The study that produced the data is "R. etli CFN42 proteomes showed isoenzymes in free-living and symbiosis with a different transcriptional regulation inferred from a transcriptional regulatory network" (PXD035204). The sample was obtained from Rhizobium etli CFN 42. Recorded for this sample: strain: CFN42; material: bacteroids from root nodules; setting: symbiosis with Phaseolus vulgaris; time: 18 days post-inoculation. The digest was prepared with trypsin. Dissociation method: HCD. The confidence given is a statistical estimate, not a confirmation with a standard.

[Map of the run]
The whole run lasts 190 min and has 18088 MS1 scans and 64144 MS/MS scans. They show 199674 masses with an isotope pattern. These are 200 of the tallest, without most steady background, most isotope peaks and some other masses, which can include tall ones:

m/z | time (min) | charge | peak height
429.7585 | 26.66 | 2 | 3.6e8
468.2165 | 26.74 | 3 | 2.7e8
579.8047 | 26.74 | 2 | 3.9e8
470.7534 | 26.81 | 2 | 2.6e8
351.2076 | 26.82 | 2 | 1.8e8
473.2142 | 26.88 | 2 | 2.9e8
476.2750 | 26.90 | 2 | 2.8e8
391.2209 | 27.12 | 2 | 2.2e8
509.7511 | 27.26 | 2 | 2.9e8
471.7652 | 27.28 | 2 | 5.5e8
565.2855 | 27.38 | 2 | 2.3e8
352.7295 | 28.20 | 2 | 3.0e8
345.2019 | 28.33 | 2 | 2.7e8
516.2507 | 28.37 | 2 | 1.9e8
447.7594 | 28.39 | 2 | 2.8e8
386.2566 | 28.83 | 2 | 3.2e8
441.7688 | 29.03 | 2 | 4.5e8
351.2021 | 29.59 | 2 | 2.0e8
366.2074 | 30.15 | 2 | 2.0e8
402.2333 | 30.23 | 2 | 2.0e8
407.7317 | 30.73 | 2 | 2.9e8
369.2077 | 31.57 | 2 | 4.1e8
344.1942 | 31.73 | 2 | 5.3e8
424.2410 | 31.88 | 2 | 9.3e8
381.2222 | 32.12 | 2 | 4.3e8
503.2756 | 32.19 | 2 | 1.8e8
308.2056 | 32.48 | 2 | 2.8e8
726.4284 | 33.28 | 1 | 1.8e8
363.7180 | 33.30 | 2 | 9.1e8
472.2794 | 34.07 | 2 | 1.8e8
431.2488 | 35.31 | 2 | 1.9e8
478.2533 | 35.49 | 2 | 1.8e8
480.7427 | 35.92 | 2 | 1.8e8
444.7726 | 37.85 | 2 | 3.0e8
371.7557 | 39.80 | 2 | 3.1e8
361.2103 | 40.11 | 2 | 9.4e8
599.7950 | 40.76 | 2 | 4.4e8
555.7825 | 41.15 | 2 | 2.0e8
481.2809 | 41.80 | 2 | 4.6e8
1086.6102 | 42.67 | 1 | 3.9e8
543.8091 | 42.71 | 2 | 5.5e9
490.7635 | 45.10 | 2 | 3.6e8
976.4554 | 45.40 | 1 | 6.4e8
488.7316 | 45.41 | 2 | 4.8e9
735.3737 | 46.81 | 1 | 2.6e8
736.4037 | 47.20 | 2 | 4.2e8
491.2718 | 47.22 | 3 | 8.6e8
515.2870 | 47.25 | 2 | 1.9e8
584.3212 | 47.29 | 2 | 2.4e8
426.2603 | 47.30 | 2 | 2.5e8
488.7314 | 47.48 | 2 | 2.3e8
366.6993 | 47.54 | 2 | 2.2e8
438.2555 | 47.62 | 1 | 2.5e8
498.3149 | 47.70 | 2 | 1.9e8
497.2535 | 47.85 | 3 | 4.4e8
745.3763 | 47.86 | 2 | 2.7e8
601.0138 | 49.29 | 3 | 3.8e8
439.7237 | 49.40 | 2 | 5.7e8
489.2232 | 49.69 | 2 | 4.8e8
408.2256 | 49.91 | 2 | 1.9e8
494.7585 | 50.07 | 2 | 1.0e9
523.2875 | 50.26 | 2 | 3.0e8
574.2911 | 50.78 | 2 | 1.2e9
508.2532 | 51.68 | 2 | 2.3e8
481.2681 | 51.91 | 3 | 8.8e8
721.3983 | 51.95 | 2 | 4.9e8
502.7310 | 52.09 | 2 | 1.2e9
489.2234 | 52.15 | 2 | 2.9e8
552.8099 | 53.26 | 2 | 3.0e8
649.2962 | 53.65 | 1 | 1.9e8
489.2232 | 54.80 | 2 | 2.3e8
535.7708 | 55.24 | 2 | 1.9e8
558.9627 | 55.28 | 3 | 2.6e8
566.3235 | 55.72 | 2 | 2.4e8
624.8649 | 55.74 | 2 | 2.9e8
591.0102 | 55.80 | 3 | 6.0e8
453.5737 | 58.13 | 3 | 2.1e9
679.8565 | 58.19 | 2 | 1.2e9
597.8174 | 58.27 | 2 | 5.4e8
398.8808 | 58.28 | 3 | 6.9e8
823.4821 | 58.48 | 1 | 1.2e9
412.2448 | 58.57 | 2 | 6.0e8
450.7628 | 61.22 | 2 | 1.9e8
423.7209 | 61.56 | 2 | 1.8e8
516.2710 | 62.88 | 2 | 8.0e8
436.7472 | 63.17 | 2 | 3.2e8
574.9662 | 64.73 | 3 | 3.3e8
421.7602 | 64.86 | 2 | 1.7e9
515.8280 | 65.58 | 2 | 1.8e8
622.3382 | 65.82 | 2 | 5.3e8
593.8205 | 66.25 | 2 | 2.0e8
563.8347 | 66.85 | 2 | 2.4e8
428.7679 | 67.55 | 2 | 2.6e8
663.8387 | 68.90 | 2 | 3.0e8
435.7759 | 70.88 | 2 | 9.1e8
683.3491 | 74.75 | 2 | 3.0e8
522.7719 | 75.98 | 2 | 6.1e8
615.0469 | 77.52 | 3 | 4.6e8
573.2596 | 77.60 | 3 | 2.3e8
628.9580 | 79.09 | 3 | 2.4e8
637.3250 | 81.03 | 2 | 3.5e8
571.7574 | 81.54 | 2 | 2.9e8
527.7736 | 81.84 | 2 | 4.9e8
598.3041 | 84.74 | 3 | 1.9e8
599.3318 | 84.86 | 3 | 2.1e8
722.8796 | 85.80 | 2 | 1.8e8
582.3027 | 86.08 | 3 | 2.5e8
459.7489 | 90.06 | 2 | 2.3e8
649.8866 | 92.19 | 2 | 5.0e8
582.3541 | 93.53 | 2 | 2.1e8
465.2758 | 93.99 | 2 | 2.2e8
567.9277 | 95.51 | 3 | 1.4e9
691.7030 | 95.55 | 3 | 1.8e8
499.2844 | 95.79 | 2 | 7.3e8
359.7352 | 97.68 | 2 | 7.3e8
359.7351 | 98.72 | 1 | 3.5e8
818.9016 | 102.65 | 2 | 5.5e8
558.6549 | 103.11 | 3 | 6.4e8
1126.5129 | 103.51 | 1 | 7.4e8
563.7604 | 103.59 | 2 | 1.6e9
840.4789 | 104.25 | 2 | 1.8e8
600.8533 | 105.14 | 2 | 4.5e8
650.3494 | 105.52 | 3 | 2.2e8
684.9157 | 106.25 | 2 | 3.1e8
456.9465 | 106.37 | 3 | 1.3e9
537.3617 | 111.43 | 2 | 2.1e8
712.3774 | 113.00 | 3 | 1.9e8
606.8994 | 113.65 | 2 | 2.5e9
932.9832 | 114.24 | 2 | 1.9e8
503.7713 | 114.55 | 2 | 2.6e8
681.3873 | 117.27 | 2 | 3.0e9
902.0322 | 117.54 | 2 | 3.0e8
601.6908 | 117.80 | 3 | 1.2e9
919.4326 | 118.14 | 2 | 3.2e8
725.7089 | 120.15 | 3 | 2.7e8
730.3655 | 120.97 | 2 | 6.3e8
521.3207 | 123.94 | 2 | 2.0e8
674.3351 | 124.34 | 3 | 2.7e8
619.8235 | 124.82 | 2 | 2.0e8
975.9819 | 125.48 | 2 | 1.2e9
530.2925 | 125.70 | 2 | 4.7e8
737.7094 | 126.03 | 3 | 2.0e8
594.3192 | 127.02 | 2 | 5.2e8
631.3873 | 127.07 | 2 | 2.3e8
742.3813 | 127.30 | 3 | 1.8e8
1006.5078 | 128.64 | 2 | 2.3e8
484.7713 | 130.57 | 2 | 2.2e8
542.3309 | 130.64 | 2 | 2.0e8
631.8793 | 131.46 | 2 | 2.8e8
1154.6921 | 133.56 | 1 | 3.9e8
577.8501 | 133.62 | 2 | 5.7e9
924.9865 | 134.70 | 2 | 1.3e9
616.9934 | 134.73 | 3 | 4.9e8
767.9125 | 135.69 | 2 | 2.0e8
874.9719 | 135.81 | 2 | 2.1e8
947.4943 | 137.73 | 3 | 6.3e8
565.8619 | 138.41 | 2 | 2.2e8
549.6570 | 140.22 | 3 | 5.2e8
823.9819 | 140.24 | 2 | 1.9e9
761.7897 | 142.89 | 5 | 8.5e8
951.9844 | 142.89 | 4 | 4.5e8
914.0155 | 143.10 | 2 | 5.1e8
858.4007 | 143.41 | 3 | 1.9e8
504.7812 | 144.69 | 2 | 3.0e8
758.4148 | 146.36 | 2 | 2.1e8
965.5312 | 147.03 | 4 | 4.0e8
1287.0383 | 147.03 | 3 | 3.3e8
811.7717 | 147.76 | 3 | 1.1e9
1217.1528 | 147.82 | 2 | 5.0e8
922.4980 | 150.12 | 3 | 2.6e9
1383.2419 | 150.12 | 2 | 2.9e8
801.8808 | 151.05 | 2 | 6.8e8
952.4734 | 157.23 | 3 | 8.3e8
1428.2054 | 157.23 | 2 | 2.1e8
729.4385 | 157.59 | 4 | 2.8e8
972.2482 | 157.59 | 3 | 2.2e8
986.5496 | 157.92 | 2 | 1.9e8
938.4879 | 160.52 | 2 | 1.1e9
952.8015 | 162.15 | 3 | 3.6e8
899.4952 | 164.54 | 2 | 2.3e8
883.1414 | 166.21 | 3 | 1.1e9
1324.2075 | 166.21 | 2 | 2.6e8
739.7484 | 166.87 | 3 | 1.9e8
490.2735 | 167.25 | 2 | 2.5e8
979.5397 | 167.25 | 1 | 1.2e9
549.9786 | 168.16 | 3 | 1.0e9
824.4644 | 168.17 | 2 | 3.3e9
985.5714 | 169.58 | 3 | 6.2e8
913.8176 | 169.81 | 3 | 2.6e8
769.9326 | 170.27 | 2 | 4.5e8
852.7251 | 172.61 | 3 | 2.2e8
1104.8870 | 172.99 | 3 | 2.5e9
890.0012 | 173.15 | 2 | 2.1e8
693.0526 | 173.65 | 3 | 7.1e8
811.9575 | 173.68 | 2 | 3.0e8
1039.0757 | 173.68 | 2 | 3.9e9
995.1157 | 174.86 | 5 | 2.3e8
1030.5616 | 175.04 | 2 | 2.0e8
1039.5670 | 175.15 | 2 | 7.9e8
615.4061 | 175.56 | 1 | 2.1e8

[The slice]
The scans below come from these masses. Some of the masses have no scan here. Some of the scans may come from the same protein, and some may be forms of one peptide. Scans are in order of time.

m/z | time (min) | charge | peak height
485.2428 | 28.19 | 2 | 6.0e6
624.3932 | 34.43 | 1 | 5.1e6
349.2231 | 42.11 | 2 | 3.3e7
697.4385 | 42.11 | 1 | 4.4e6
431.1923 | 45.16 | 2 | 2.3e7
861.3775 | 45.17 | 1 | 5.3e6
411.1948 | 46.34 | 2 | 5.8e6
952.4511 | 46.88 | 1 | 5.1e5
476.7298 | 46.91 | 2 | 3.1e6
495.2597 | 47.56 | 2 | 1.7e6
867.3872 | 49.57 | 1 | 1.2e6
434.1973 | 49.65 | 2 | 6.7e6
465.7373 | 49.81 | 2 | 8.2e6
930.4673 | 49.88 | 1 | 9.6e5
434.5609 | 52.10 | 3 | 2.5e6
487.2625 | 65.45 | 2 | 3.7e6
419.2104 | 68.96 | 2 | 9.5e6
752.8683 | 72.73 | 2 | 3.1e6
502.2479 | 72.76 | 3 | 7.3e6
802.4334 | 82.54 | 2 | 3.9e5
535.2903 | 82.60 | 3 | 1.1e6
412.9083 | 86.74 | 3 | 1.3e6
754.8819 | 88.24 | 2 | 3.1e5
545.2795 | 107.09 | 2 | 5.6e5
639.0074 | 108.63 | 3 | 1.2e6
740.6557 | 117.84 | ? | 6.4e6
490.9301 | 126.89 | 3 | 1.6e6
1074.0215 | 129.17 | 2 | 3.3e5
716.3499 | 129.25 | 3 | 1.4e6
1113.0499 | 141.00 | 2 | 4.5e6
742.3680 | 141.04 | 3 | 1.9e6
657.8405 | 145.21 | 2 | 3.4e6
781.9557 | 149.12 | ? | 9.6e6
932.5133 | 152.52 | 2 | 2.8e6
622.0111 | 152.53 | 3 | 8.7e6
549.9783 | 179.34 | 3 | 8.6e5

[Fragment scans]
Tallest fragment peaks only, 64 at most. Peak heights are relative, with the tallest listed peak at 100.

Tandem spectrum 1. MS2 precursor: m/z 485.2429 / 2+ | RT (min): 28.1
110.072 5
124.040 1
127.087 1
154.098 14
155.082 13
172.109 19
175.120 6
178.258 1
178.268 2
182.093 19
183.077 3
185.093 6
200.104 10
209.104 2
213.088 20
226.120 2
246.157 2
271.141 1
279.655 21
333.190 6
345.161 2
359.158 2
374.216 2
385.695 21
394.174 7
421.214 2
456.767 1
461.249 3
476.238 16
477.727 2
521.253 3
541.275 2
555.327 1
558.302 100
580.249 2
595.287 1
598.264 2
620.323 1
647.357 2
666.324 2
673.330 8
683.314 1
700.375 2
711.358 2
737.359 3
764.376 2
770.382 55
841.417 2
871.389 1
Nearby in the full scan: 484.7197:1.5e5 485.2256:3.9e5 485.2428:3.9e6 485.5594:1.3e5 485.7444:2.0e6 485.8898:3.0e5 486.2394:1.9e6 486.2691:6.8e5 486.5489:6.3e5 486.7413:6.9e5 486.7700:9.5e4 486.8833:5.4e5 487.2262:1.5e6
Peptide matches:
1. QAPDPQSAR: 99%
From: DNA gyrase subunit A (gyrA, Q2K8E2)
Annotation: 558.302 [y5] | 770.382 [y7] | 279.655 [y5^2+] | 385.695 [y7^2+] | 213.088 [int(PD)] | 172.109 [a2] | 182.093 [b2-H2O] | 476.238 [precursor-H2O^2+] | 200.104 [b2] | 673.330 [y6] | 394.174 [b4-H2O] | 333.190 [y3] | 185.093 [int(PD-CO)] | 175.120 [y1] | 183.077 [b2-NH3] | 461.249 [y4] | 541.275 [y5-NH3] | 226.120 [int(PQ)] | 246.157 [y2] | 841.417 [y8] | 421.214 [y8^2+] | 271.141 [y5-NH3^2+]

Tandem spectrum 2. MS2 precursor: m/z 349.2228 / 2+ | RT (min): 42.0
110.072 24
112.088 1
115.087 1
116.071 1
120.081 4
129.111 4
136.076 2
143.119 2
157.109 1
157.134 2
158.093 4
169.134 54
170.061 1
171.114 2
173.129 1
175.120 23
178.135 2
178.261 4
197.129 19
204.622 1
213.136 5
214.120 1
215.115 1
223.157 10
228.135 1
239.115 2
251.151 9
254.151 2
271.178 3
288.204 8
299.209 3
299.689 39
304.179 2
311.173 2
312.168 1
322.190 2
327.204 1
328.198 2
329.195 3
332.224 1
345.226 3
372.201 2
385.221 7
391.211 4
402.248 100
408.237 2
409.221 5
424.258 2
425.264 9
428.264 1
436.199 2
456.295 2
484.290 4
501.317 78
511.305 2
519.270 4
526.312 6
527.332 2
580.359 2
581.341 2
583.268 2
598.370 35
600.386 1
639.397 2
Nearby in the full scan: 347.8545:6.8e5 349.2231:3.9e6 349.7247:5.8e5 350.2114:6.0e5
Peptide matches:
1. VPVGGIR: 99%
From: DNA gyrase subunit A (gyrA, Q2K8E2)
Annotation: 402.248 [y4] | 501.317 [y5] | 169.134 [a2] | 299.689 [y6^2+] | 598.370 [y6] | 175.120 [y1] | 197.129 [b2] | 288.204 [y2] | 385.221 [y4-NH3] | 158.093 [y1-NH3] | 484.290 [y5-NH3] | 345.226 [y3] | 271.178 [y2-NH3] | 581.341 [y6-NH3] | 311.173 [int(PVGG)] | 171.114 [int(GI)] | 328.198 [y3-NH3] | 254.151 [int(PVG)] | 143.119 [int(GI-CO)] | 424.258 [int(PVGGI)] | 112.088 [imm(R-NH3)] | 228.135 [int(GGI)] | 327.204 [int(VGGI)] | 157.109 [y1-H2O] | 214.120 [int(VGG)]
Probable second peptide in the scan: HLASLTHIR/3 at m/z 349.88, with 251.151 [b2] | 322.190 [b3] | 409.221 [b4] | 425.264 [y3] | 526.312 [y4] | 639.397 [y5]

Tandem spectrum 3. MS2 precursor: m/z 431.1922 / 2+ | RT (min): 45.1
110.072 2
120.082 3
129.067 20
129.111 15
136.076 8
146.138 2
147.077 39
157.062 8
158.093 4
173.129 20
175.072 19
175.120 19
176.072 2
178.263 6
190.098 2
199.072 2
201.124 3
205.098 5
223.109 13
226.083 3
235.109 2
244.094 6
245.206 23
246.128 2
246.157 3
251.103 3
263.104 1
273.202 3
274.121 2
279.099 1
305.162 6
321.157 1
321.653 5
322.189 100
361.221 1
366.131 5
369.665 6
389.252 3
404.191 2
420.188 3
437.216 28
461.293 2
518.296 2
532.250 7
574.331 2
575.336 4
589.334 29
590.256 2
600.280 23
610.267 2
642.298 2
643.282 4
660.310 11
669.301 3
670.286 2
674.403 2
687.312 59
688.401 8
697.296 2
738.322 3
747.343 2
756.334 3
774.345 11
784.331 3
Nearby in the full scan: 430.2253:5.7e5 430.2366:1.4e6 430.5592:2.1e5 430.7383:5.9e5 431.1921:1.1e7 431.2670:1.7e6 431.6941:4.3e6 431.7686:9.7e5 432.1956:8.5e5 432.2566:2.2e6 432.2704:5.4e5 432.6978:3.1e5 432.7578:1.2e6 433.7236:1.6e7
Peptide matches:
1. SSSYDFR: 99%
From: DNA gyrase subunit A (gyrA, Q2K8E2)
Annotation: 322.189 [y2] | 687.312 [y5] | 147.077 [a2] | 437.216 [y3] | 600.280 [y4] | 175.120 [y1] | 175.072 [b2] | 223.109 [int(SY-CO)] | 774.345 [y6] | 136.076 [imm(Y)] | 157.062 [b2-H2O] | 244.094 [b3-H2O] | 305.162 [y2-NH3] | 366.131 [int(SYD)] | 158.093 [y1-NH3] | 669.301 [y5-H2O] | 120.082 [imm(F)] | 756.334 [y6-H2O] | 420.188 [y3-NH3] | 251.103 [int(SY)] | 235.109 [int(DF-CO)] | 670.286 [y5-NH3] | 279.099 [int(YD)] | 263.104 [int(DF)]

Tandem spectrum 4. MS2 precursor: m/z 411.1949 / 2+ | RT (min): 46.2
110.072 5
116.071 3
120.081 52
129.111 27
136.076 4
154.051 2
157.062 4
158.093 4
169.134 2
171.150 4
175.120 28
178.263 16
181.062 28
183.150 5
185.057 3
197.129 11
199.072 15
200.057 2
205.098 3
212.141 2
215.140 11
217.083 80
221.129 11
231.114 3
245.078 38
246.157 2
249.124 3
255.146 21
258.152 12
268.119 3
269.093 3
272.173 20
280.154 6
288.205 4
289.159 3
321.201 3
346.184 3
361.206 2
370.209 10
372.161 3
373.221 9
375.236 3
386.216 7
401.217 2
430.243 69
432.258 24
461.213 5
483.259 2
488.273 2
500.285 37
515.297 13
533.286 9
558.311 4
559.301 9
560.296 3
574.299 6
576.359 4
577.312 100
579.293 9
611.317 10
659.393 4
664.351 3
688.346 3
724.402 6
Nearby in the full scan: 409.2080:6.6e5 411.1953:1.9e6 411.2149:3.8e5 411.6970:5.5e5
Peptide matches:
1. DEFGTPR: 90%
From: DNA gyrase subunit A (gyrA, Q2K8E2)
Annotation: 577.312 [y5] | 217.083 [a2] | 430.243 [y4] | 120.081 [imm(F)] | 245.078 [b2] | 175.120 [y1] | 255.146 [y2-NH3] | 272.173 [y2] | 373.221 [y3] | 559.301 [y5-H2O] | 280.154 [y5-H2O^2+] | 158.093 [y1-NH3] | 289.159 [y5^2+] | 205.098 [int(FG)] | 688.346 [y6-H2O]

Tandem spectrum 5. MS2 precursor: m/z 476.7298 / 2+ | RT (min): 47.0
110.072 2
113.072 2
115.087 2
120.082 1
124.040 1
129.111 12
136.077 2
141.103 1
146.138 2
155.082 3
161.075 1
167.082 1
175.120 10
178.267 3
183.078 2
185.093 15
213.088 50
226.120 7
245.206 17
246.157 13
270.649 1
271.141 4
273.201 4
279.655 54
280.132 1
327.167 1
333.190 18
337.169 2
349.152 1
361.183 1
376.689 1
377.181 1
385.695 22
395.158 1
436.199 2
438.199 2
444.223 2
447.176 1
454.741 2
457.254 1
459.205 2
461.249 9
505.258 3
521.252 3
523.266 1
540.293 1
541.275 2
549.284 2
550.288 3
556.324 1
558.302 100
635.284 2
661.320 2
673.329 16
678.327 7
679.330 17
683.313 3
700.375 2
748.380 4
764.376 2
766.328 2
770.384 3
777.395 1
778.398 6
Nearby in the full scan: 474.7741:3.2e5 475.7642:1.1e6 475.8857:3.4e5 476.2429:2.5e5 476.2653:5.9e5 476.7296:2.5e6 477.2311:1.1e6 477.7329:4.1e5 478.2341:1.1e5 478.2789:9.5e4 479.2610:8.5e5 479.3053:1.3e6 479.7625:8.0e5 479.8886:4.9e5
Against scan 1, the neutral mass is about 17.03 Da lighter. Shared peaks include scan 1's y2, y3, y4, y5, y5^2+, y6, y7 and y7^2+. Shifted by that mass: scan 1's b2 to 183.078.
Peptide matches:
1. (-17.03)-QAPDPQSAR: 99%
From: DNA gyrase subunit A (gyrA, Q2K8E2)
Annotation: 558.302 [y5] | 279.655 [y5^2+] | 213.088 [int(PD)] | 385.695 [y7^2+] | 333.190 [y3] | 673.329 [y6] | 185.093 [int(PD-CO)] | 246.157 [y2] | 175.120 [y1] | 461.249 [y4] | 226.120 [int(PQ)] | 271.141 [y5-NH3^2+] | 155.082 [a2] | 770.384 [y7] | 438.199 [int(PDPQ)] | 541.275 [y5-NH3] | 337.169 [y6^2+] | 183.078 [b2] | 444.223 [y4-NH3] | 540.293 [y5-H2O] | 377.181 [y7-NH3^2+] | 395.158 [b4] | 376.689 [y7-H2O^2+] | 270.649 [y5-H2O^2+] | 280.132 [b3]

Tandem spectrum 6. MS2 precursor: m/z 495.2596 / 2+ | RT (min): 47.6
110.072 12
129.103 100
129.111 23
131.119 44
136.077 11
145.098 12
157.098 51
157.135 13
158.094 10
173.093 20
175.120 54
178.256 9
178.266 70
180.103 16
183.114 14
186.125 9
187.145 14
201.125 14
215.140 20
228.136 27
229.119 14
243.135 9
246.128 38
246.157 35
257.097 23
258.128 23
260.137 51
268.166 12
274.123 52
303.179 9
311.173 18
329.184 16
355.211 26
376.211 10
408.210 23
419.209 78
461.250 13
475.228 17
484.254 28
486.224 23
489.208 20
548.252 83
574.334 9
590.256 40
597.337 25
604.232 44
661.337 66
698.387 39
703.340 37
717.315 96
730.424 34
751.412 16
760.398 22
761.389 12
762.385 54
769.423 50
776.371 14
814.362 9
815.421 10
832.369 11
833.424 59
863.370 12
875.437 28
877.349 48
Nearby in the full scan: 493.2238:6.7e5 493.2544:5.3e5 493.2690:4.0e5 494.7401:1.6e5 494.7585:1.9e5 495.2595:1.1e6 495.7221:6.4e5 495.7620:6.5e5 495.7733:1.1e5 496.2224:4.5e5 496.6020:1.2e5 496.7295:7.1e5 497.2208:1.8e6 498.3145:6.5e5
Peptide matches:
1. GVATIEPM(+15.99)R: 99%
From: DNA gyrase subunit A (gyrA, Q2K8E2)
Annotation: 129.103 [a2] | 548.252 [y4] | 419.209 [y3] | 661.337 [y5] | 833.424 [y7] | 175.120 [y1] | 762.385 [y6] | 157.098 [b2] | 769.423 [y7-CH4SO] | 698.387 [y6-CH4SO] | 484.254 [y4-CH4SO] | 228.136 [b3] | 355.211 [y3-CH4SO] | 597.337 [y5-CH4SO] | 408.210 [y7-H2O^2+] | 311.173 [b4-H2O] | 329.184 [b4] | 158.094 [y1-NH3]

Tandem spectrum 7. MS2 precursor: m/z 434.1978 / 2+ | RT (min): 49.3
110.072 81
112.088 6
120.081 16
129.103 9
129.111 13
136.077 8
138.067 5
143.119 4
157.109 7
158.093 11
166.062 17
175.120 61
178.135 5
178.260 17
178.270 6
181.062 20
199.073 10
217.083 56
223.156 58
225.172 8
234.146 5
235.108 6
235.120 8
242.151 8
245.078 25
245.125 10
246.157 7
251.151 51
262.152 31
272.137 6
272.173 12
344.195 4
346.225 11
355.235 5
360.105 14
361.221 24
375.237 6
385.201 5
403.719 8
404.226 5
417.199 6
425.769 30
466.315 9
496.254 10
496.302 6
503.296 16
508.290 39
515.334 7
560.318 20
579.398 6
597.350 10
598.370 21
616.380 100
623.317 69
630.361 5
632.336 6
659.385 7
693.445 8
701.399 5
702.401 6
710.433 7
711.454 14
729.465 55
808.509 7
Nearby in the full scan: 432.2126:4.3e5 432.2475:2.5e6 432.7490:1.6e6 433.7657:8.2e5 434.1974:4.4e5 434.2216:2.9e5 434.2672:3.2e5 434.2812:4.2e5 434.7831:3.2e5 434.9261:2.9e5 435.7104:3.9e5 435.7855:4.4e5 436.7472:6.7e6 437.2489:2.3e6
Peptide matches:
1. DEDFVSR: 99%
From: DNA gyrase subunit A (gyrA, Q2K8E2)
Annotation: 623.317 [y5] | 175.120 [y1] | 217.083 [a2] | 508.290 [y4] | 262.152 [y2] | 245.078 [b2] | 361.221 [y3] | 120.081 [imm(F)] | 360.105 [b3] | 158.093 [y1-NH3] | 245.125 [y2-NH3] | 157.109 [y1-H2O] | 112.088 [imm(R-NH3)] | 344.195 [y3-NH3]
Probable second peptide in the scan: HLLQISR/2 at m/z 433.77, with 251.151 [b2] | 375.237 [y3] | 503.296 [y4] | 616.380 [y5] | 729.465 [y6]

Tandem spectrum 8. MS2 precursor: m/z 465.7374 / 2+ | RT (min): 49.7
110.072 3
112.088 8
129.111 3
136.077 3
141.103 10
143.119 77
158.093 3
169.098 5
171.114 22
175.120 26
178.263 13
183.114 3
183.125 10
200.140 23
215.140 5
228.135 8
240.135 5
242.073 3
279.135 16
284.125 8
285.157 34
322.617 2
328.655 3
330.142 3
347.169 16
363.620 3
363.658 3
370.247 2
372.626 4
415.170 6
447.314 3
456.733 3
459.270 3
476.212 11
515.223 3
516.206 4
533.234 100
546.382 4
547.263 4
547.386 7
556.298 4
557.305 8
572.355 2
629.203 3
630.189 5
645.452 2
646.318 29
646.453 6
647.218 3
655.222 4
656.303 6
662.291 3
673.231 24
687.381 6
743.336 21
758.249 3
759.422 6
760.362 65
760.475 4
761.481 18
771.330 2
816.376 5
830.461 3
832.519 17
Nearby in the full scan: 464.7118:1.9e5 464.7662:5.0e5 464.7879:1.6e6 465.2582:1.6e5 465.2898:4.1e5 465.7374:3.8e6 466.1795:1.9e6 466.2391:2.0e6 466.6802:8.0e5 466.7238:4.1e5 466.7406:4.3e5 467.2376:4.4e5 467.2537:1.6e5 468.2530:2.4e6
Peptide matches:
1. GINLGEGDR: 99%
From: DNA gyrase subunit A (gyrA, Q2K8E2)
Annotation: 533.234 [y5] | 143.119 [a2] | 760.362 [y7] | 285.157 [b3] | 646.318 [y6] | 175.120 [y1] | 200.140 [int(IN-CO)] | 171.114 [b2] | 743.336 [y7-NH3] | 347.169 [y3] | 476.212 [y4] | 228.135 [int(IN)] | 112.088 [imm(R-NH3)] | 516.206 [y5-NH3] | 456.733 [precursor-H2O^2+] | 330.142 [y3-NH3] | 158.093 [y1-NH3] | 515.223 [y5-H2O]

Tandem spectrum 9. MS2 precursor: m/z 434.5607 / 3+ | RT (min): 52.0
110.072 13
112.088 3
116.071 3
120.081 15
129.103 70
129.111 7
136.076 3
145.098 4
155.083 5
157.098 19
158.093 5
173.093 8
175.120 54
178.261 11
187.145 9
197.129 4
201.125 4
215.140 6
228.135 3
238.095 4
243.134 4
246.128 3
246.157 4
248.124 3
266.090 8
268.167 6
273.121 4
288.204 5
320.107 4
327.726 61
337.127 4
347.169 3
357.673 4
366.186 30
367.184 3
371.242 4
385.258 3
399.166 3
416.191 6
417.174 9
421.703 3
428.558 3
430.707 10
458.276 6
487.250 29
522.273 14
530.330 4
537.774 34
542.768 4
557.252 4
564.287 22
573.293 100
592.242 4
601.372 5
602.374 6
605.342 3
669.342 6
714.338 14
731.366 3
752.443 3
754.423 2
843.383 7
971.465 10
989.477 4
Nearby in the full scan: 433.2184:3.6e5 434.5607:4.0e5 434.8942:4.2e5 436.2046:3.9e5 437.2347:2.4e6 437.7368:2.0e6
Relative to scan 6, the neutral mass is about 312.16 Da heavier. Shared peaks include scan 6's b2, b3 and y1. Moved by the same mass: scan 6's y3 to 731.366 (y6 here).
Peptide matches:
1. GVATIEPMRGDR: 99%
From: DNA gyrase subunit A (gyrA, Q2K8E2)
Annotation: 573.293 [y10^2+] | 129.103 [a2] | 175.120 [y1] | 537.774 [y9^2+] | 366.186 [y6^2+] | 487.250 [y8^2+] | 564.287 [b11^2+] | 157.098 [b2] | 714.338 [y6-NH3] | 430.707 [y7^2+] | 187.145 [int(TI-CO)] | 173.093 [int(AT)] | 843.383 [y7-NH3] | 215.140 [int(TI)] | 155.083 [int(AT-H2O)] | 158.093 [y1-NH3] | 145.098 [int(AT-CO)] | 273.121 [y2-NH3] | 357.673 [y6-NH3^2+] | 243.134 [y4-H2O^2+] | 557.252 [int(PMRGD)] | 197.129 [int(TI-H2O)] | 731.366 [y6] | 228.135 [b3] | 347.169 [y3] | 421.703 [y7-H2O^2+] | 428.558 [precursor-H2O^3+] | 112.088 [imm(R-NH3)]

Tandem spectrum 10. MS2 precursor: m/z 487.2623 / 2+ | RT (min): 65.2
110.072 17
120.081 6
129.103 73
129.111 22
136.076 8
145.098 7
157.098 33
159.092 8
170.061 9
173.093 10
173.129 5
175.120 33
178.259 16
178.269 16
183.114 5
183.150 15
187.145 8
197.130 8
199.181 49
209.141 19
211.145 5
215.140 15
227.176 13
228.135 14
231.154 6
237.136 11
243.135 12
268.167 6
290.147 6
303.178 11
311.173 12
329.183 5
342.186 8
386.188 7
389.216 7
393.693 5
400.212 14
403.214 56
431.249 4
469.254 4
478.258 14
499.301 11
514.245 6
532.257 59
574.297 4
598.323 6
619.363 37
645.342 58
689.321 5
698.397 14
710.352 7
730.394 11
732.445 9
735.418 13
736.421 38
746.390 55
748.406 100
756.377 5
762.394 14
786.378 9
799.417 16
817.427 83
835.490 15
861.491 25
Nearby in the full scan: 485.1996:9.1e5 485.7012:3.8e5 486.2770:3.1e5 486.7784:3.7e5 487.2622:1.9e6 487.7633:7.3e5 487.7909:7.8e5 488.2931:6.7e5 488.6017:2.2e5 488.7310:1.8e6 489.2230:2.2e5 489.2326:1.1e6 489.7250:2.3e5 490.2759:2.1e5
Against scan 6, the neutral mass is about 15.99 Da lighter. The peaks in common include scan 6's b2, b3, b4 and y1. Moved by the same mass: that scan's y3 to 403.214, y4 to 532.257, y5 to 645.342, y6 to 746.390, y7 to 817.427.
Peptide matches:
1. GVATIEPMR: 99%
From: DNA gyrase subunit A (gyrA, Q2K8E2)
Annotation: 817.427 [y7] | 129.103 [a2] | 532.257 [y4] | 645.342 [y5] | 403.214 [y3] | 746.390 [y6] | 157.098 [b2] | 175.120 [y1] | 215.140 [int(TI)] | 228.135 [b3] | 400.212 [y7-H2O^2+] | 478.258 [precursor-H2O^2+] | 311.173 [b4-H2O] | 243.135 [int(IE)] | 173.093 [int(AT)] | 187.145 [int(TI-CO)] | 197.130 [int(TI-H2O)] | 145.098 [int(AT-CO)] | 386.188 [y3-NH3] | 514.245 [y4-H2O] | 329.183 [b4]

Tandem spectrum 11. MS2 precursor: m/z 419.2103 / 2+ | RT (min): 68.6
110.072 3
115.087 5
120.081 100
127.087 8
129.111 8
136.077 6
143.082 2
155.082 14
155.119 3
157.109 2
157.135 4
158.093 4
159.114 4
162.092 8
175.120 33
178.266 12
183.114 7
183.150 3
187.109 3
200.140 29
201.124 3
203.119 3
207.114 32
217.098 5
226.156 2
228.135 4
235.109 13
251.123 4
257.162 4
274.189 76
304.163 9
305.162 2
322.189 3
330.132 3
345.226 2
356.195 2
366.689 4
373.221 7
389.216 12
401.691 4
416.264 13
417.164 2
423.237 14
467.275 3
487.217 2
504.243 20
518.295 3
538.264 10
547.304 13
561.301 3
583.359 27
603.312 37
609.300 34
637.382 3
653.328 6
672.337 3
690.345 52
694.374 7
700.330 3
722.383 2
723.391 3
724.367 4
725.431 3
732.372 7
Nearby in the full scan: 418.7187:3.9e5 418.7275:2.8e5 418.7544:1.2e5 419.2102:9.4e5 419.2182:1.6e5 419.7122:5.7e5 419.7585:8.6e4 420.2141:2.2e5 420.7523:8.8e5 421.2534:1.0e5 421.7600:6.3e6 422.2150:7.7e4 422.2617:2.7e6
Peptide matches:
1. FSVDDVR: 99%
From: DNA gyrase subunit A (gyrA, Q2K8E2)
Annotation: 120.081 [imm(F)] | 274.189 [y2] | 690.345 [y6] | 603.312 [y5] | 175.120 [y1] | 207.114 [a2] | 504.243 [y4] | 235.109 [b2] | 389.216 [y3] | 217.098 [b2-H2O] | 158.093 [y1-NH3] | 257.162 [y2-NH3] | 159.114 [int(SV-CO)] | 187.109 [int(SV)] | 672.337 [y6-H2O] | 330.132 [int(VDD)] | 417.164 [int(SVDD)] | 157.109 [y1-H2O] | 487.217 [y4-NH3]

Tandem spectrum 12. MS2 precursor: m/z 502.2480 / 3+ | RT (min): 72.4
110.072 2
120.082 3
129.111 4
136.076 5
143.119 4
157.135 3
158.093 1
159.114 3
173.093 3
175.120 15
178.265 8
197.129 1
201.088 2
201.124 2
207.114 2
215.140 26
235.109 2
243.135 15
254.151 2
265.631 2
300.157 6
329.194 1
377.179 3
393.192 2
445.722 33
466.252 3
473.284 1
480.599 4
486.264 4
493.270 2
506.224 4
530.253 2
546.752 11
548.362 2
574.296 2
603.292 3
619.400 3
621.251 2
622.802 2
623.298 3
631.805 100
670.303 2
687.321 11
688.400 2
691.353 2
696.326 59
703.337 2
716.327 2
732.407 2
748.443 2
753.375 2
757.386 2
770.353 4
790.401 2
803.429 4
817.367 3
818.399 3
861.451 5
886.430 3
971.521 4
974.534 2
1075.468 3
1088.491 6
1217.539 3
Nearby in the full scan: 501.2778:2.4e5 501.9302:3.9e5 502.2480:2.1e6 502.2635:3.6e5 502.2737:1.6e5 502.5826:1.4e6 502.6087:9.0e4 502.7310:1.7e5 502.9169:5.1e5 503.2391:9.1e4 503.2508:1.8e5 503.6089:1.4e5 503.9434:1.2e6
Peptide matches:
1. IEGISDLRDESDR: 99%
From: DNA gyrase subunit A (gyrA, Q2K8E2)
Annotation: 631.805 [y11^2+] | 696.326 [y12^2+] | 445.722 [y7^2+] | 215.140 [a2] | 175.120 [y1] | 243.135 [b2] | 546.752 [y9^2+] | 687.321 [y12-H2O^2+] | 300.157 [b3] | 506.224 [y4] | 1075.468 [y9-NH3] | 603.292 [y10^2+] | 377.179 [y3] | 623.298 [y11-NH3^2+] | 621.251 [y5] | 622.802 [y11-H2O^2+] | 201.124 [int(IS)] | 158.093 [y1-NH3]

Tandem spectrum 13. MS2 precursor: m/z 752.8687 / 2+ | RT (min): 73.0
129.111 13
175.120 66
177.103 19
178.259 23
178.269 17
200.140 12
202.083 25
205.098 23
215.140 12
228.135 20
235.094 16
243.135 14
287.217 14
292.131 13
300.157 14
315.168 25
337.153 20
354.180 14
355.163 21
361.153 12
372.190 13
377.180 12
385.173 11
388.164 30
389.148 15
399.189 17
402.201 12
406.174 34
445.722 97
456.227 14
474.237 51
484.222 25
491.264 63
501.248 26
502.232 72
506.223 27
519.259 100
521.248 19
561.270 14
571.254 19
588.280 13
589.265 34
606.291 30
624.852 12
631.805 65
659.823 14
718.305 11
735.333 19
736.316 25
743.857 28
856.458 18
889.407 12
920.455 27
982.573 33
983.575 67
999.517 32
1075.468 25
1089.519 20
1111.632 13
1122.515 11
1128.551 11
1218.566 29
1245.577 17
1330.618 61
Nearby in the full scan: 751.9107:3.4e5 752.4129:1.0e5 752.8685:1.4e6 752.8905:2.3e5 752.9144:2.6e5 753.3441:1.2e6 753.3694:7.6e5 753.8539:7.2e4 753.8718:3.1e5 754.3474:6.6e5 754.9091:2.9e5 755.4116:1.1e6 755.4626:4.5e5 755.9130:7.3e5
Same neutral mass as scan 12, at another charge. The peaks in common include that scan's b2, b3, y1, y3, y4, y7^2+ and y11^2+.
Peptide matches:
1. IEGISDLRDESDR: 99%
From: DNA gyrase subunit A (gyrA, Q2K8E2)
Annotation: 445.722 [y7^2+] | 175.120 [y1] | 631.805 [y11^2+] | 1330.618 [b12] | 999.517 [b9] | 743.857 [precursor-H2O^2+] | 506.223 [y4] | 1075.468 [y9-NH3] | 1245.577 [y11-NH3] | 300.157 [b3] | 243.135 [b2] | 377.180 [y3] | 215.140 [a2] | 1128.551 [b10]

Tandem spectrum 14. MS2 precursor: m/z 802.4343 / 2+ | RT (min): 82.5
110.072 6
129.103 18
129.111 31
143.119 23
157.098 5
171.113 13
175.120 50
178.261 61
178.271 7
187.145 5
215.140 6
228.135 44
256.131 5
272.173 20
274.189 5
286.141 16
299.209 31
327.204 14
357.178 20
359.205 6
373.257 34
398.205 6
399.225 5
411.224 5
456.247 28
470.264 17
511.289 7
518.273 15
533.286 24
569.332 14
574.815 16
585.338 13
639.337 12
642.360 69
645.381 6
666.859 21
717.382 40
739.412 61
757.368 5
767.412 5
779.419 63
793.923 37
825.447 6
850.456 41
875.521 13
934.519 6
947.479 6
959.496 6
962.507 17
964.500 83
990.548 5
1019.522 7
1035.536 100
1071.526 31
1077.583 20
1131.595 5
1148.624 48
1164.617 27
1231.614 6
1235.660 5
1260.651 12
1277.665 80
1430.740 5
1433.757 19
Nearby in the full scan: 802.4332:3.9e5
Peptide matches:
1. AVGVEIANAHGPDVVR: 99%
From: Probable FAD-dependent L-sorbose dehydrogenase protein (RHE_CH01728, Q2K9G3)
Annotation: 1035.536 [y10] | 964.500 [y9] | 1277.665 [y12] | 642.360 [y6] | 779.419 [y7] | 175.120 [y1] | 1148.624 [y11] | 228.135 [b3] | 850.456 [y8] | 717.382 [y14^2+] | 793.923 [precursor-NH3^2+] | 373.257 [y3] | 299.209 [a4] | 456.247 [b5] | 143.119 [a2] | 1433.757 [y14] | 129.103 [int(VG-CO)] | 962.507 [b10] | 286.141 [int(GVE)] | 574.815 [y11^2+] | 518.273 [y10^2+] | 569.332 [b6] | 327.204 [b4] | 585.338 [y5] | 171.113 [b2] | 639.337 [y12^2+] | 1019.522 [b11] | 947.479 [y9-NH3] | 825.447 [b9] | 934.519 [a10] | 1231.614 [b13] | 110.072 [imm(H)] | 274.189 [y2] | 411.224 [int(PDVV)] | 157.098 [int(VG)] | 1131.595 [y11-NH3] | 399.225 [int(GVEI)]

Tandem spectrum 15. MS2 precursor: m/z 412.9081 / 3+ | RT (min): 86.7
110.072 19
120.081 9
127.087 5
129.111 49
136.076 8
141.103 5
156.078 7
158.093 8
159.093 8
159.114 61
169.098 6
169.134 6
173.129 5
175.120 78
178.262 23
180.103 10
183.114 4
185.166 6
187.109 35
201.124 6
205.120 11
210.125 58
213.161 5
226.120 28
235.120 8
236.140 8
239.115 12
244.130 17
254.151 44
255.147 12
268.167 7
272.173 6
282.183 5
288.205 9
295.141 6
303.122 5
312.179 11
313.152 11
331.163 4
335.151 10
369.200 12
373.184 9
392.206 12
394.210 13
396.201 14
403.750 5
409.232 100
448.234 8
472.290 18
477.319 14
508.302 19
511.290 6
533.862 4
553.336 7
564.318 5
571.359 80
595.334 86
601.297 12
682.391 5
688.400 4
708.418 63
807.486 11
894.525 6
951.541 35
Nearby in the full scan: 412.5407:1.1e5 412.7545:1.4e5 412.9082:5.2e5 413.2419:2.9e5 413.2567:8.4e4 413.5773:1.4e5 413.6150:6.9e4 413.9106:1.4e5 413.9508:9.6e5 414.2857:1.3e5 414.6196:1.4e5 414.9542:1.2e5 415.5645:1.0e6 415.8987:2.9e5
Peptide matches:
1. VSVGSVLSVPHR: 99%
From: Probable RNA methylase protein (RHE_CH03339, Q2K4Y4)
Annotation: 409.232 [y3] | 595.334 [y5] | 175.120 [y1] | 708.418 [y6] | 159.114 [a2] | 951.541 [y9] | 187.109 [b2] | 226.120 [int(SVG-H2O)] | 110.072 [imm(H)] | 508.302 [y4] | 244.130 [int(SVG)] | 392.206 [y3-NH3] | 807.486 [y7] | 205.120 [y3^2+] | 312.179 [y2] | 158.093 [y1-NH3] | 235.120 [int(PH)] | 268.167 [b3-H2O] | 894.525 [y8] | 201.124 [int(LS)] | 511.290 [b6-H2O] | 185.166 [int(VL-CO)] | 169.098 [b2-H2O] | 213.161 [int(VL)] | 173.129 [int(LS-CO)] | 183.114 [int(LS-H2O)] | 331.163 [int(SVGS)]

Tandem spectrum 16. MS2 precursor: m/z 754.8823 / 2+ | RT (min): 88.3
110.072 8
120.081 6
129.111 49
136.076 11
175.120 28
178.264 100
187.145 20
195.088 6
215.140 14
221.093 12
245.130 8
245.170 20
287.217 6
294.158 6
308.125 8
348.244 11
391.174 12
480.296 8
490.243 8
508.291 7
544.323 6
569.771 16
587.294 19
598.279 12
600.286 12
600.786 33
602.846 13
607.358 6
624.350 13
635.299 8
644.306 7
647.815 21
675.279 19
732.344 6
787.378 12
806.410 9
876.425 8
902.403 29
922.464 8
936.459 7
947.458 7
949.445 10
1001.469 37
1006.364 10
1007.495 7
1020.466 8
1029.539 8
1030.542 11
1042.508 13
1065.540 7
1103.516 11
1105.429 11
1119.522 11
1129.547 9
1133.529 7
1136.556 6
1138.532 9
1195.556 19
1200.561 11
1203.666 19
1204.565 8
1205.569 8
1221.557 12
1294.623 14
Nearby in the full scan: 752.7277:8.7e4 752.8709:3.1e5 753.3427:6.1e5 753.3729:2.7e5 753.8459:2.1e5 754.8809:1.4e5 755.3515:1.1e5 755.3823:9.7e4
Peptide matches:
1. TIVGHVDAEPWER: 99%
From: DNA gyrase subunit A (gyrA, Q2K8E2)
Annotation: 1001.469 [y8] | 902.403 [y7] | 175.120 [y1] | 647.815 [y11^2+] | 187.145 [a2] | 1195.556 [y10] | 587.294 [y4] | 569.771 [y9^2+] | 1294.623 [y11] | 215.140 [b2] | 787.378 [y6] | 598.279 [y10^2+] | 1138.532 [y9] | 490.243 [y3] | 110.072 [imm(H)] | 922.464 [b9] | 480.296 [a5] | 508.291 [b5] | 294.158 [int(VGH)] | 607.358 [b6]

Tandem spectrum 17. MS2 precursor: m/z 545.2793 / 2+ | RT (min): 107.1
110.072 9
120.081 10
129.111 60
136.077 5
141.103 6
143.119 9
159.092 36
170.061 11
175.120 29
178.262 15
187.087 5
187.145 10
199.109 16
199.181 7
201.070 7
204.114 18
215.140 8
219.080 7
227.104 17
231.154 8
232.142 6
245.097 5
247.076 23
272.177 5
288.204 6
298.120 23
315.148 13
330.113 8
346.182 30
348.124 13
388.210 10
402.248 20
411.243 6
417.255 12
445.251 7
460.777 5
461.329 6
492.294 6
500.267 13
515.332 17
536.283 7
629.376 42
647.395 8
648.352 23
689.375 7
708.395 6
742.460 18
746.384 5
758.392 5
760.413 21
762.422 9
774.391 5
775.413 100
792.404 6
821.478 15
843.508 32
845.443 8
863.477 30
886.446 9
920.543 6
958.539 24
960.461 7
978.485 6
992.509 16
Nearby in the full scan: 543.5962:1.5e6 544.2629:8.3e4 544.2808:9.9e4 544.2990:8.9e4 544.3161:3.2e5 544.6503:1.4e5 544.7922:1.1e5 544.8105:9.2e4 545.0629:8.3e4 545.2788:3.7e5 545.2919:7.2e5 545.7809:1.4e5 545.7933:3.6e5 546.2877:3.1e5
Peptide matches:
1. WQPGEGFIR: 70%
From: Probable branched-chain-amino-acid aminotransferase (RHE_CH03551, Q2K4C9), if the peptide is right
Annotation: 775.413 [y7] | 159.092 [imm(W)] | 175.120 [y1] | 298.120 [b2-NH3] | 315.148 [b2] | 120.081 [imm(F)] | 388.210 [y7^2+] | 886.446 [y8-NH3] | 288.204 [y2] | 492.294 [y4] | 758.392 [y7-NH3]
Probable second peptide in the scan: MDTLNINLR/2 at m/z 545.29, with 247.076 [b2] | 348.124 [b3] | 402.248 [y3] | 515.332 [y4] | 629.376 [y5] | 742.460 [y6] | 843.508 [y7] | 958.539 [y8]

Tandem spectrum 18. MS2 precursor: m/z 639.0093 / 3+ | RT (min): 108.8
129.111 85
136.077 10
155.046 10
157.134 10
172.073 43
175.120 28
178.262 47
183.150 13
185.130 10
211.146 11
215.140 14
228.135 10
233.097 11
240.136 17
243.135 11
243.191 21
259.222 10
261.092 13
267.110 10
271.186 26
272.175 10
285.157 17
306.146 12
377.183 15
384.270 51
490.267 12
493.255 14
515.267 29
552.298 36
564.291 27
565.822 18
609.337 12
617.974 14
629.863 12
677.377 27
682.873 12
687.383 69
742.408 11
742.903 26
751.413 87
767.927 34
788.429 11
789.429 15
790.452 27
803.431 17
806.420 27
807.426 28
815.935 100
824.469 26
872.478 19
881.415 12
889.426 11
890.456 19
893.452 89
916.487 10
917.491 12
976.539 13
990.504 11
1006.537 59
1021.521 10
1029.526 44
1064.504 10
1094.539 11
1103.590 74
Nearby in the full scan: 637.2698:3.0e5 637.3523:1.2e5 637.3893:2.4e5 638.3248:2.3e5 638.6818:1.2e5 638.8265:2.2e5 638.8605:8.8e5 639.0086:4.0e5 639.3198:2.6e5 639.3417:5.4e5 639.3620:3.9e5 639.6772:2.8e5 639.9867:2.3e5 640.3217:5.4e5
Peptide matches:
1. GNIEQVGSPLELYSRPR: 98%
From: Sorbitol/mannitol ABC transporter, ATP-binding protein (smoK, Q2K402)
Annotation: 815.935 [y14^2+] | 751.413 [y13^2+] | 687.383 [y12^2+] | 172.073 [b2] | 807.426 [y14-NH3^2+] | 175.120 [y1] | 742.903 [y13-NH3^2+] | 872.478 [y15^2+] | 565.822 [y9^2+] | 285.157 [b3] | 609.337 [y10^2+] | 742.408 [y13-H2O^2+] | 136.077 [imm(Y)] | 272.175 [y2] | 155.046 [b2-NH3]

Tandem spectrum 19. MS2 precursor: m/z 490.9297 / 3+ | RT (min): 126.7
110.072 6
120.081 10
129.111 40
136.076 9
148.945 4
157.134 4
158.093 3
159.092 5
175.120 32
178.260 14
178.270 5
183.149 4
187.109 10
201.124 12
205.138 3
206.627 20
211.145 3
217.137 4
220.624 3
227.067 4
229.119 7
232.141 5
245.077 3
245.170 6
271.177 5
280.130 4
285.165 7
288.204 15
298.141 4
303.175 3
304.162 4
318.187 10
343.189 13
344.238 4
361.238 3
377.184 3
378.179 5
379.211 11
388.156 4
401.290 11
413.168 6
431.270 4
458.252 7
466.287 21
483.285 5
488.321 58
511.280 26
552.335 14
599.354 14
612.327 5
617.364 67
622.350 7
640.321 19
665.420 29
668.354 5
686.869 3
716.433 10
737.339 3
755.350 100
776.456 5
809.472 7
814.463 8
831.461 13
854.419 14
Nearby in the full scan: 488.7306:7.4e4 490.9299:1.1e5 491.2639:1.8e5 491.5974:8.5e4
Peptide matches:
1. RWPAEDVESLIR: 99%
From: DNA gyrase subunit A (gyrA, Q2K8E2)
Annotation: 755.350 [b6] | 617.364 [y5] | 488.321 [y4] | 175.120 [y1] | 511.280 [b4] | 640.321 [b5] | 288.204 [y2] | 599.354 [y5-H2O] | 854.419 [b7] | 343.189 [b2] | 831.461 [y7] | 201.124 [int(SL)] | 401.290 [y3] | 716.433 [y6] | 229.119 [int(VE)] | 413.168 [int(PAED)] | 271.177 [y2-NH3] | 378.179 [b6^2+] | 483.285 [a4] | 612.327 [a5] | 159.092 [imm(W)] | 227.067 [int(ED-H2O)] | 298.141 [int(PAE)] | 280.130 [int(PAE-H2O)] | 245.077 [int(ED)] | 158.093 [y1-NH3] | 220.624 [b3^2+] | 737.339 [b6-H2O]

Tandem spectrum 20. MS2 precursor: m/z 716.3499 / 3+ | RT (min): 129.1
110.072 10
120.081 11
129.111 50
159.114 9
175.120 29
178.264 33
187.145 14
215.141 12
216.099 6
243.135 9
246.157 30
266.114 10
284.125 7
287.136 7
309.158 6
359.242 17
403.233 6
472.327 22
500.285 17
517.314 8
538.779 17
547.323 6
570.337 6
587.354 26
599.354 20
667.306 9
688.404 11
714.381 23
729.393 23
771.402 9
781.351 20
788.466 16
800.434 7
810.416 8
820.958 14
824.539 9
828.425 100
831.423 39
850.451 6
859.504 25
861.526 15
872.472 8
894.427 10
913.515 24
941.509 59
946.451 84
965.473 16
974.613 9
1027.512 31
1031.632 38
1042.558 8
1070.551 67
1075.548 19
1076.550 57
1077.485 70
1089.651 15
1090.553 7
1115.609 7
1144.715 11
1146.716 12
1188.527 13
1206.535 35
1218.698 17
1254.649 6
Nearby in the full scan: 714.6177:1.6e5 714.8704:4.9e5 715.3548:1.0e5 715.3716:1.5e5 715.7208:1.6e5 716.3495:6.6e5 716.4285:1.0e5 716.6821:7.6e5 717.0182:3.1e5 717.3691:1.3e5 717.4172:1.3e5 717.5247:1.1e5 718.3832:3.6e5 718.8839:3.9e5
Peptide matches:
1. RTEIVDGGLEMDDEDLIAR: 99%
From: DNA gyrase subunit A (gyrA, Q2K8E2)
Annotation: 828.425 [b8] | 946.451 [y8] | 1077.485 [y9] | 1070.551 [b10] | 941.509 [b9] | 831.423 [y7] | 1206.535 [y10] | 246.157 [y2] | 175.120 [y1] | 587.354 [y5] | 913.515 [a9] | 714.381 [b6] | 472.327 [y4] | 599.354 [b5] | 359.242 [y3] | 500.285 [b4] | 1188.527 [y10-H2O] | 215.141 [int(EI-CO)] | 243.135 [int(EI)] | 771.402 [b7] | 1042.558 [a10] | 810.416 [b8-H2O] | 800.434 [a8]

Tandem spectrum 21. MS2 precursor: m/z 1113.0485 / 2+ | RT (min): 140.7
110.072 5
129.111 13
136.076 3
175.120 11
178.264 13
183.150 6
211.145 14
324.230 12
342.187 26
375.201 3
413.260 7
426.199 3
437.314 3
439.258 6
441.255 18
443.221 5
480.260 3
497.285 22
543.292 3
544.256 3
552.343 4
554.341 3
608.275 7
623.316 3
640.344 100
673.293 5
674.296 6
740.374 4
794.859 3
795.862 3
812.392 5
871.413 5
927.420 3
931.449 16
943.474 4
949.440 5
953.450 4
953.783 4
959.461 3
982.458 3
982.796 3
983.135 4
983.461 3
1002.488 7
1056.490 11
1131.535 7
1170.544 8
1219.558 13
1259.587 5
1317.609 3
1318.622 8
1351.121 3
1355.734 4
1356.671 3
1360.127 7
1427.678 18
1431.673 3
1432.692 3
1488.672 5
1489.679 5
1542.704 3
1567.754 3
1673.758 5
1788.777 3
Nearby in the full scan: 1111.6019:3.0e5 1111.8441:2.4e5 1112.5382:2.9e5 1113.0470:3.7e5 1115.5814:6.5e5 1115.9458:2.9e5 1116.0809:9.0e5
Peptide matches:
1. LPLIDGQGNFGSVDGDPPAAER: 99%
From: DNA gyrase subunit A (gyrA, Q2K8E2)
Annotation: 640.344 [y6] | 211.145 [b2] | 324.230 [b3] | 175.120 [y1] | 1170.544 [y12] | 183.150 [a2] | 439.258 [int(PLID)] | 1489.679 [y15 13C] | 812.392 [y8] | 1673.758 [y17] | 1488.672 [y15] | 552.343 [b5] | 623.316 [y6-NH3] | 1567.754 [b16-H2O] | 1317.609 [y13] | 1788.777 [y18] | 543.292 [y5] | 437.314 [b4] | 375.201 [y3] | 927.420 [y9]

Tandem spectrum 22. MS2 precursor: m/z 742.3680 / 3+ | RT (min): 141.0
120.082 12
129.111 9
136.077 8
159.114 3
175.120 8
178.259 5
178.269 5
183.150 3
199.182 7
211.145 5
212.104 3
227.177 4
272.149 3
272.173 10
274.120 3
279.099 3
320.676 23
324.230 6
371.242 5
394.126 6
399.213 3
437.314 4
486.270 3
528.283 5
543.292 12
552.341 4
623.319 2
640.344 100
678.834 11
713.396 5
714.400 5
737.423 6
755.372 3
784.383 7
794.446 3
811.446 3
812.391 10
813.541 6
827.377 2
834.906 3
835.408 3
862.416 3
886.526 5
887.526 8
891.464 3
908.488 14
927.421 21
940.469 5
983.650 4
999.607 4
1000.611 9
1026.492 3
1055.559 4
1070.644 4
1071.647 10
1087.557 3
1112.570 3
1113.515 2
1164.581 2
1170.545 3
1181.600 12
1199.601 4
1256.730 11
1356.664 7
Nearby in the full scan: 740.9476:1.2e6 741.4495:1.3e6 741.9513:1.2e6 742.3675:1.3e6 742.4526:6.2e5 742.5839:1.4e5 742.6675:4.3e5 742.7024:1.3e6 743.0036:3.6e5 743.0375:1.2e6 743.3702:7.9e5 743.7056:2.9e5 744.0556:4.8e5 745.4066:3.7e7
Same neutral mass as scan 21, in a different charge state and at about the same time. The peaks in common include scan 21's b4, b5, y1, y5, y6, y8, y9 and y12.
Peptide matches:
1. LPLIDGQGNFGSVDGDPPAAER: 99%
From: DNA gyrase subunit A (gyrA, Q2K8E2)
Annotation: 640.344 [y6] | 320.676 [y6^2+] | 927.421 [y9] | 908.488 [b9] | 1181.600 [b12-H2O] | 120.082 [imm(F)] | 543.292 [y5] | 812.391 [y8] | 175.120 [y1] | 199.182 [int(LI-CO)] | 324.230 [b3] | 737.423 [b7] | 211.145 [b2] | 1055.559 [b10] | 437.314 [b4] | 1199.601 [b12] | 227.177 [int(LI)] | 552.341 [b5] | 1026.492 [y10] | 755.372 [y7] | 272.149 [y5^2+] | 794.446 [b8] | 1170.545 [y12] | 1112.570 [b11] | 183.150 [a2] | 891.464 [b9-NH3] | 623.319 [y6-NH3] | 1113.515 [y11]

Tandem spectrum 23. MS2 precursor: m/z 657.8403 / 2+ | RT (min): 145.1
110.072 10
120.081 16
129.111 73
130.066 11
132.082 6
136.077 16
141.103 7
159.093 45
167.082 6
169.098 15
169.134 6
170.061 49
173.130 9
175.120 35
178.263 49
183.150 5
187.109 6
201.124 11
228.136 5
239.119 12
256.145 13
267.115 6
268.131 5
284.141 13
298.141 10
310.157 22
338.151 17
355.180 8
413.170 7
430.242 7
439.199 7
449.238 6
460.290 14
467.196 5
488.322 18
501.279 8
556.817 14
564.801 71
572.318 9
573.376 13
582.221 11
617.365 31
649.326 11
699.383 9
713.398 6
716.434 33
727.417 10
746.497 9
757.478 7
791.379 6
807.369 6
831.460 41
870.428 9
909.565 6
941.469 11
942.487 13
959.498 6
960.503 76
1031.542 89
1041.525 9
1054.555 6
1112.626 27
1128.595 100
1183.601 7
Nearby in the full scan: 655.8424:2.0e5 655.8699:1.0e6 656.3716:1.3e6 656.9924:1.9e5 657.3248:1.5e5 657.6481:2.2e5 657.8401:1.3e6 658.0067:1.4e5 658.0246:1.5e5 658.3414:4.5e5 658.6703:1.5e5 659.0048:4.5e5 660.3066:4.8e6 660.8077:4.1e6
Relative to scan 19, this peptide measures about 156.10 Da lighter. Recurring here: scan 19's y1, y4, y5, y6 and y7. Moved by the same mass: that scan's b4 to 355.180 (b3 here).
Peptide matches:
1. WPAEDVESLIR: 99%
From: DNA gyrase subunit A (gyrA, Q2K8E2)
Annotation: 1128.595 [y10] | 1031.542 [y9] | 960.503 [y8] | 564.801 [y10^2+] | 159.093 [imm(W)] | 831.460 [y7] | 175.120 [y1] | 716.434 [y6] | 617.365 [y5] | 488.322 [y4] | 169.098 [int(PA)] | 942.487 [y8-H2O] | 256.145 [a2] | 284.141 [b2] | 649.326 [precursor-NH3^2+] | 201.124 [int(SL)] | 298.141 [int(PAE)] | 173.130 [int(SL-CO)] | 355.180 [b3] | 141.103 [int(PA-CO)] | 413.170 [int(PAED)]

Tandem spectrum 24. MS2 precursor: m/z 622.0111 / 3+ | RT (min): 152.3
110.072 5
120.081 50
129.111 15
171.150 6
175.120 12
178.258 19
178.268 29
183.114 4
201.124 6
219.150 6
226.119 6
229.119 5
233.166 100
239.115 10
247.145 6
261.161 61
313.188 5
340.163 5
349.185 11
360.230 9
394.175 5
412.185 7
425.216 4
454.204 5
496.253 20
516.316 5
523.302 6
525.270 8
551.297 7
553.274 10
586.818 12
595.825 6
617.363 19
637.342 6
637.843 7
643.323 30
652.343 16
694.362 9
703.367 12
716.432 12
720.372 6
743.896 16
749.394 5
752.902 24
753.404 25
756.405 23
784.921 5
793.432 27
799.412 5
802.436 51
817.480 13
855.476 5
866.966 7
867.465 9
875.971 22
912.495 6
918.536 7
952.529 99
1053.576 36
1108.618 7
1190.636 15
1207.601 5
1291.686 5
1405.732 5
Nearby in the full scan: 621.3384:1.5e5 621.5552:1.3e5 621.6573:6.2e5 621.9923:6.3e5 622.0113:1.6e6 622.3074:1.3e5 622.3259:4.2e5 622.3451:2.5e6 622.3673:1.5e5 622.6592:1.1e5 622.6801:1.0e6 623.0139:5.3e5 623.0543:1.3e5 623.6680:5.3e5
Peptide matches:
1. LFVVNTHTPVLFFSSR: 99%
From: DNA gyrase subunit A (gyrA, Q2K8E2)
Annotation: 233.166 [a2] | 952.529 [y8] | 261.161 [b2] | 802.436 [y14^2+] | 120.081 [imm(F)] | 1053.576 [y9] | 643.323 [y5] | 793.432 [b7-H2O] | 753.404 [y13^2+ 13C] | 752.902 [y13^2+] | 756.405 [y6] | 875.971 [y15^2+] | 496.253 [y4] | 743.896 [y13-H2O^2+] | 1190.636 [y10] | 703.367 [y12^2+] | 175.120 [y1] | 586.818 [y10-H2O^2+] | 349.185 [y3] | 239.115 [int(TH)] | 360.230 [b3] | 867.465 [y15-NH3^2+] | 694.362 [y12-H2O^2+] | 866.966 [y15-H2O^2+] | 637.843 [y11-H2O^2+ 13C] | 1108.618 [b10] | 219.150 [int(FV-CO)] | 637.342 [y11-H2O^2+] | 595.825 [y10^2+] | 247.145 [int(FV)] | 912.495 [b8] | 454.204 [int(NTHT)] | 1405.732 [y12] | 855.476 [y7] | 110.072 [imm(H)] | 1291.686 [y11] | 340.163 [int(THT)] | 313.188 [int(VVN)]
Probable second peptide in the scan: EAGATLLC(+57.02)ETTVTELVR/3 at m/z 621.66, with 516.316 [y4] | 617.363 [y5] | 716.432 [y6] | 817.480 [y7] | 1207.601 [y10]

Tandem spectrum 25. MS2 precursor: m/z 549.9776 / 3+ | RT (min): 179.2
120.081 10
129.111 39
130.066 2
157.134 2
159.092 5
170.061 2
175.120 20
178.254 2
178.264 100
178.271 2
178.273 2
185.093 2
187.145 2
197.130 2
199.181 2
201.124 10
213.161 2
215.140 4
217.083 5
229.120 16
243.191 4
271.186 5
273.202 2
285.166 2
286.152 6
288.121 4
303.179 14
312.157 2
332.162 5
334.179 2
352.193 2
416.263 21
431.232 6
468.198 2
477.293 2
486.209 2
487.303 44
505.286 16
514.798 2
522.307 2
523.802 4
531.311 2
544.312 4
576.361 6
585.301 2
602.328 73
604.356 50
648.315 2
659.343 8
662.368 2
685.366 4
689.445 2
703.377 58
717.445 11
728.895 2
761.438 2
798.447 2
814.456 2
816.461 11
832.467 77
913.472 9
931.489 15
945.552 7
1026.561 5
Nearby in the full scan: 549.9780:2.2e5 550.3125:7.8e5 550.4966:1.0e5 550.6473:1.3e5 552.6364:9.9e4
Peptide matches: unassigned

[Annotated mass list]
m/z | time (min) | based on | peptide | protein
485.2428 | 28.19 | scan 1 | QAPDPQSAR | gyrA
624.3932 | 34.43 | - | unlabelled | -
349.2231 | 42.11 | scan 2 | VPVGGIR | gyrA
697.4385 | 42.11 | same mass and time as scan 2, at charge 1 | VPVGGIR | gyrA
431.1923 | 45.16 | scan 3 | SSSYDFR | gyrA
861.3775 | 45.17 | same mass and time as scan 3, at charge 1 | SSSYDFR | gyrA
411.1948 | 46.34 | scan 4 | DEFGTPR | gyrA
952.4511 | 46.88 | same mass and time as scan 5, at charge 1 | (-17.03)-QAPDPQSAR | gyrA
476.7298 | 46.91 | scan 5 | (-17.03)-QAPDPQSAR | gyrA
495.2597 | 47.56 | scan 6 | GVATIEPM(+15.99)R | gyrA
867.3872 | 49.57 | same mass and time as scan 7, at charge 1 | DEDFVSR | gyrA
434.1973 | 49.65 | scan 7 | DEDFVSR | gyrA
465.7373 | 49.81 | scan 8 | GINLGEGDR | gyrA
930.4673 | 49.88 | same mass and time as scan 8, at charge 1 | GINLGEGDR | gyrA
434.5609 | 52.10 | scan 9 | GVATIEPMRGDR | gyrA
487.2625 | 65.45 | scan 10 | GVATIEPMR | gyrA
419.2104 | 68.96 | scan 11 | FSVDDVR | gyrA
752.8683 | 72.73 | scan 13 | IEGISDLRDESDR | gyrA
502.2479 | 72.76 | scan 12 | IEGISDLRDESDR | gyrA
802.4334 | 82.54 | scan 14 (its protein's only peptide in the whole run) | AVGVEIANAHGPDVVR | Probable FAD-dependent L-sorbose dehydrogenase protein (Q2K9G3) (rests on one peptide)
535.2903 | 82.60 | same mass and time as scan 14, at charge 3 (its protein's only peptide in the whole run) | AVGVEIANAHGPDVVR | Probable FAD-dependent L-sorbose dehydrogenase protein (Q2K9G3) (rests on one peptide)
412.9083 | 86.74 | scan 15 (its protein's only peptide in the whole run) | VSVGSVLSVPHR | Probable RNA methylase protein (Q2K4Y4) (rests on one peptide)
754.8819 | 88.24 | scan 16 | TIVGHVDAEPWER | gyrA
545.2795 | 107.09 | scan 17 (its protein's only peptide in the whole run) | WQPGEGFIR (uncertain) | Probable branched-chain-amino-acid aminotransferase (Q2K4C9), if the peptide is right (rests on one peptide)
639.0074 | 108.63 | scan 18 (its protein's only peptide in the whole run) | GNIEQVGSPLELYSRPR | smoK (rests on one peptide)
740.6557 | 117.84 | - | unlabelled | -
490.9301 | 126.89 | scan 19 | RWPAEDVESLIR | gyrA
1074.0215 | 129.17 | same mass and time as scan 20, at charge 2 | RTEIVDGGLEMDDEDLIAR | gyrA
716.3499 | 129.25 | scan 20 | RTEIVDGGLEMDDEDLIAR | gyrA
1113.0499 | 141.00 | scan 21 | LPLIDGQGNFGSVDGDPPAAER | gyrA
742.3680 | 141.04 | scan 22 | LPLIDGQGNFGSVDGDPPAAER | gyrA
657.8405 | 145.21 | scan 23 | WPAEDVESLIR | gyrA
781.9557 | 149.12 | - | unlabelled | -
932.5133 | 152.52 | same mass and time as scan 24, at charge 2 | LFVVNTHTPVLFFSSR | gyrA
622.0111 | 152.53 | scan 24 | LFVVNTHTPVLFFSSR | gyrA
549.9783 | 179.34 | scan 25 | unlabelled | -

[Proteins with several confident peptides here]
- Scans 1, 2, 3, 4, 5, 6, 7, 8, 9, 10, 11, 12, 13, 16, 19, 20, 21, 22, 23 and 24: 16 peptides of DNA gyrase subunit A (gyrA, Q2K8E2). These scans cover residues 75-96, 219-230, 260-272, 373-381, 388-399, 477-502, 540-562, 676-682, 694-702, 707-719, 780-786 and 833-839 of its 908 residues.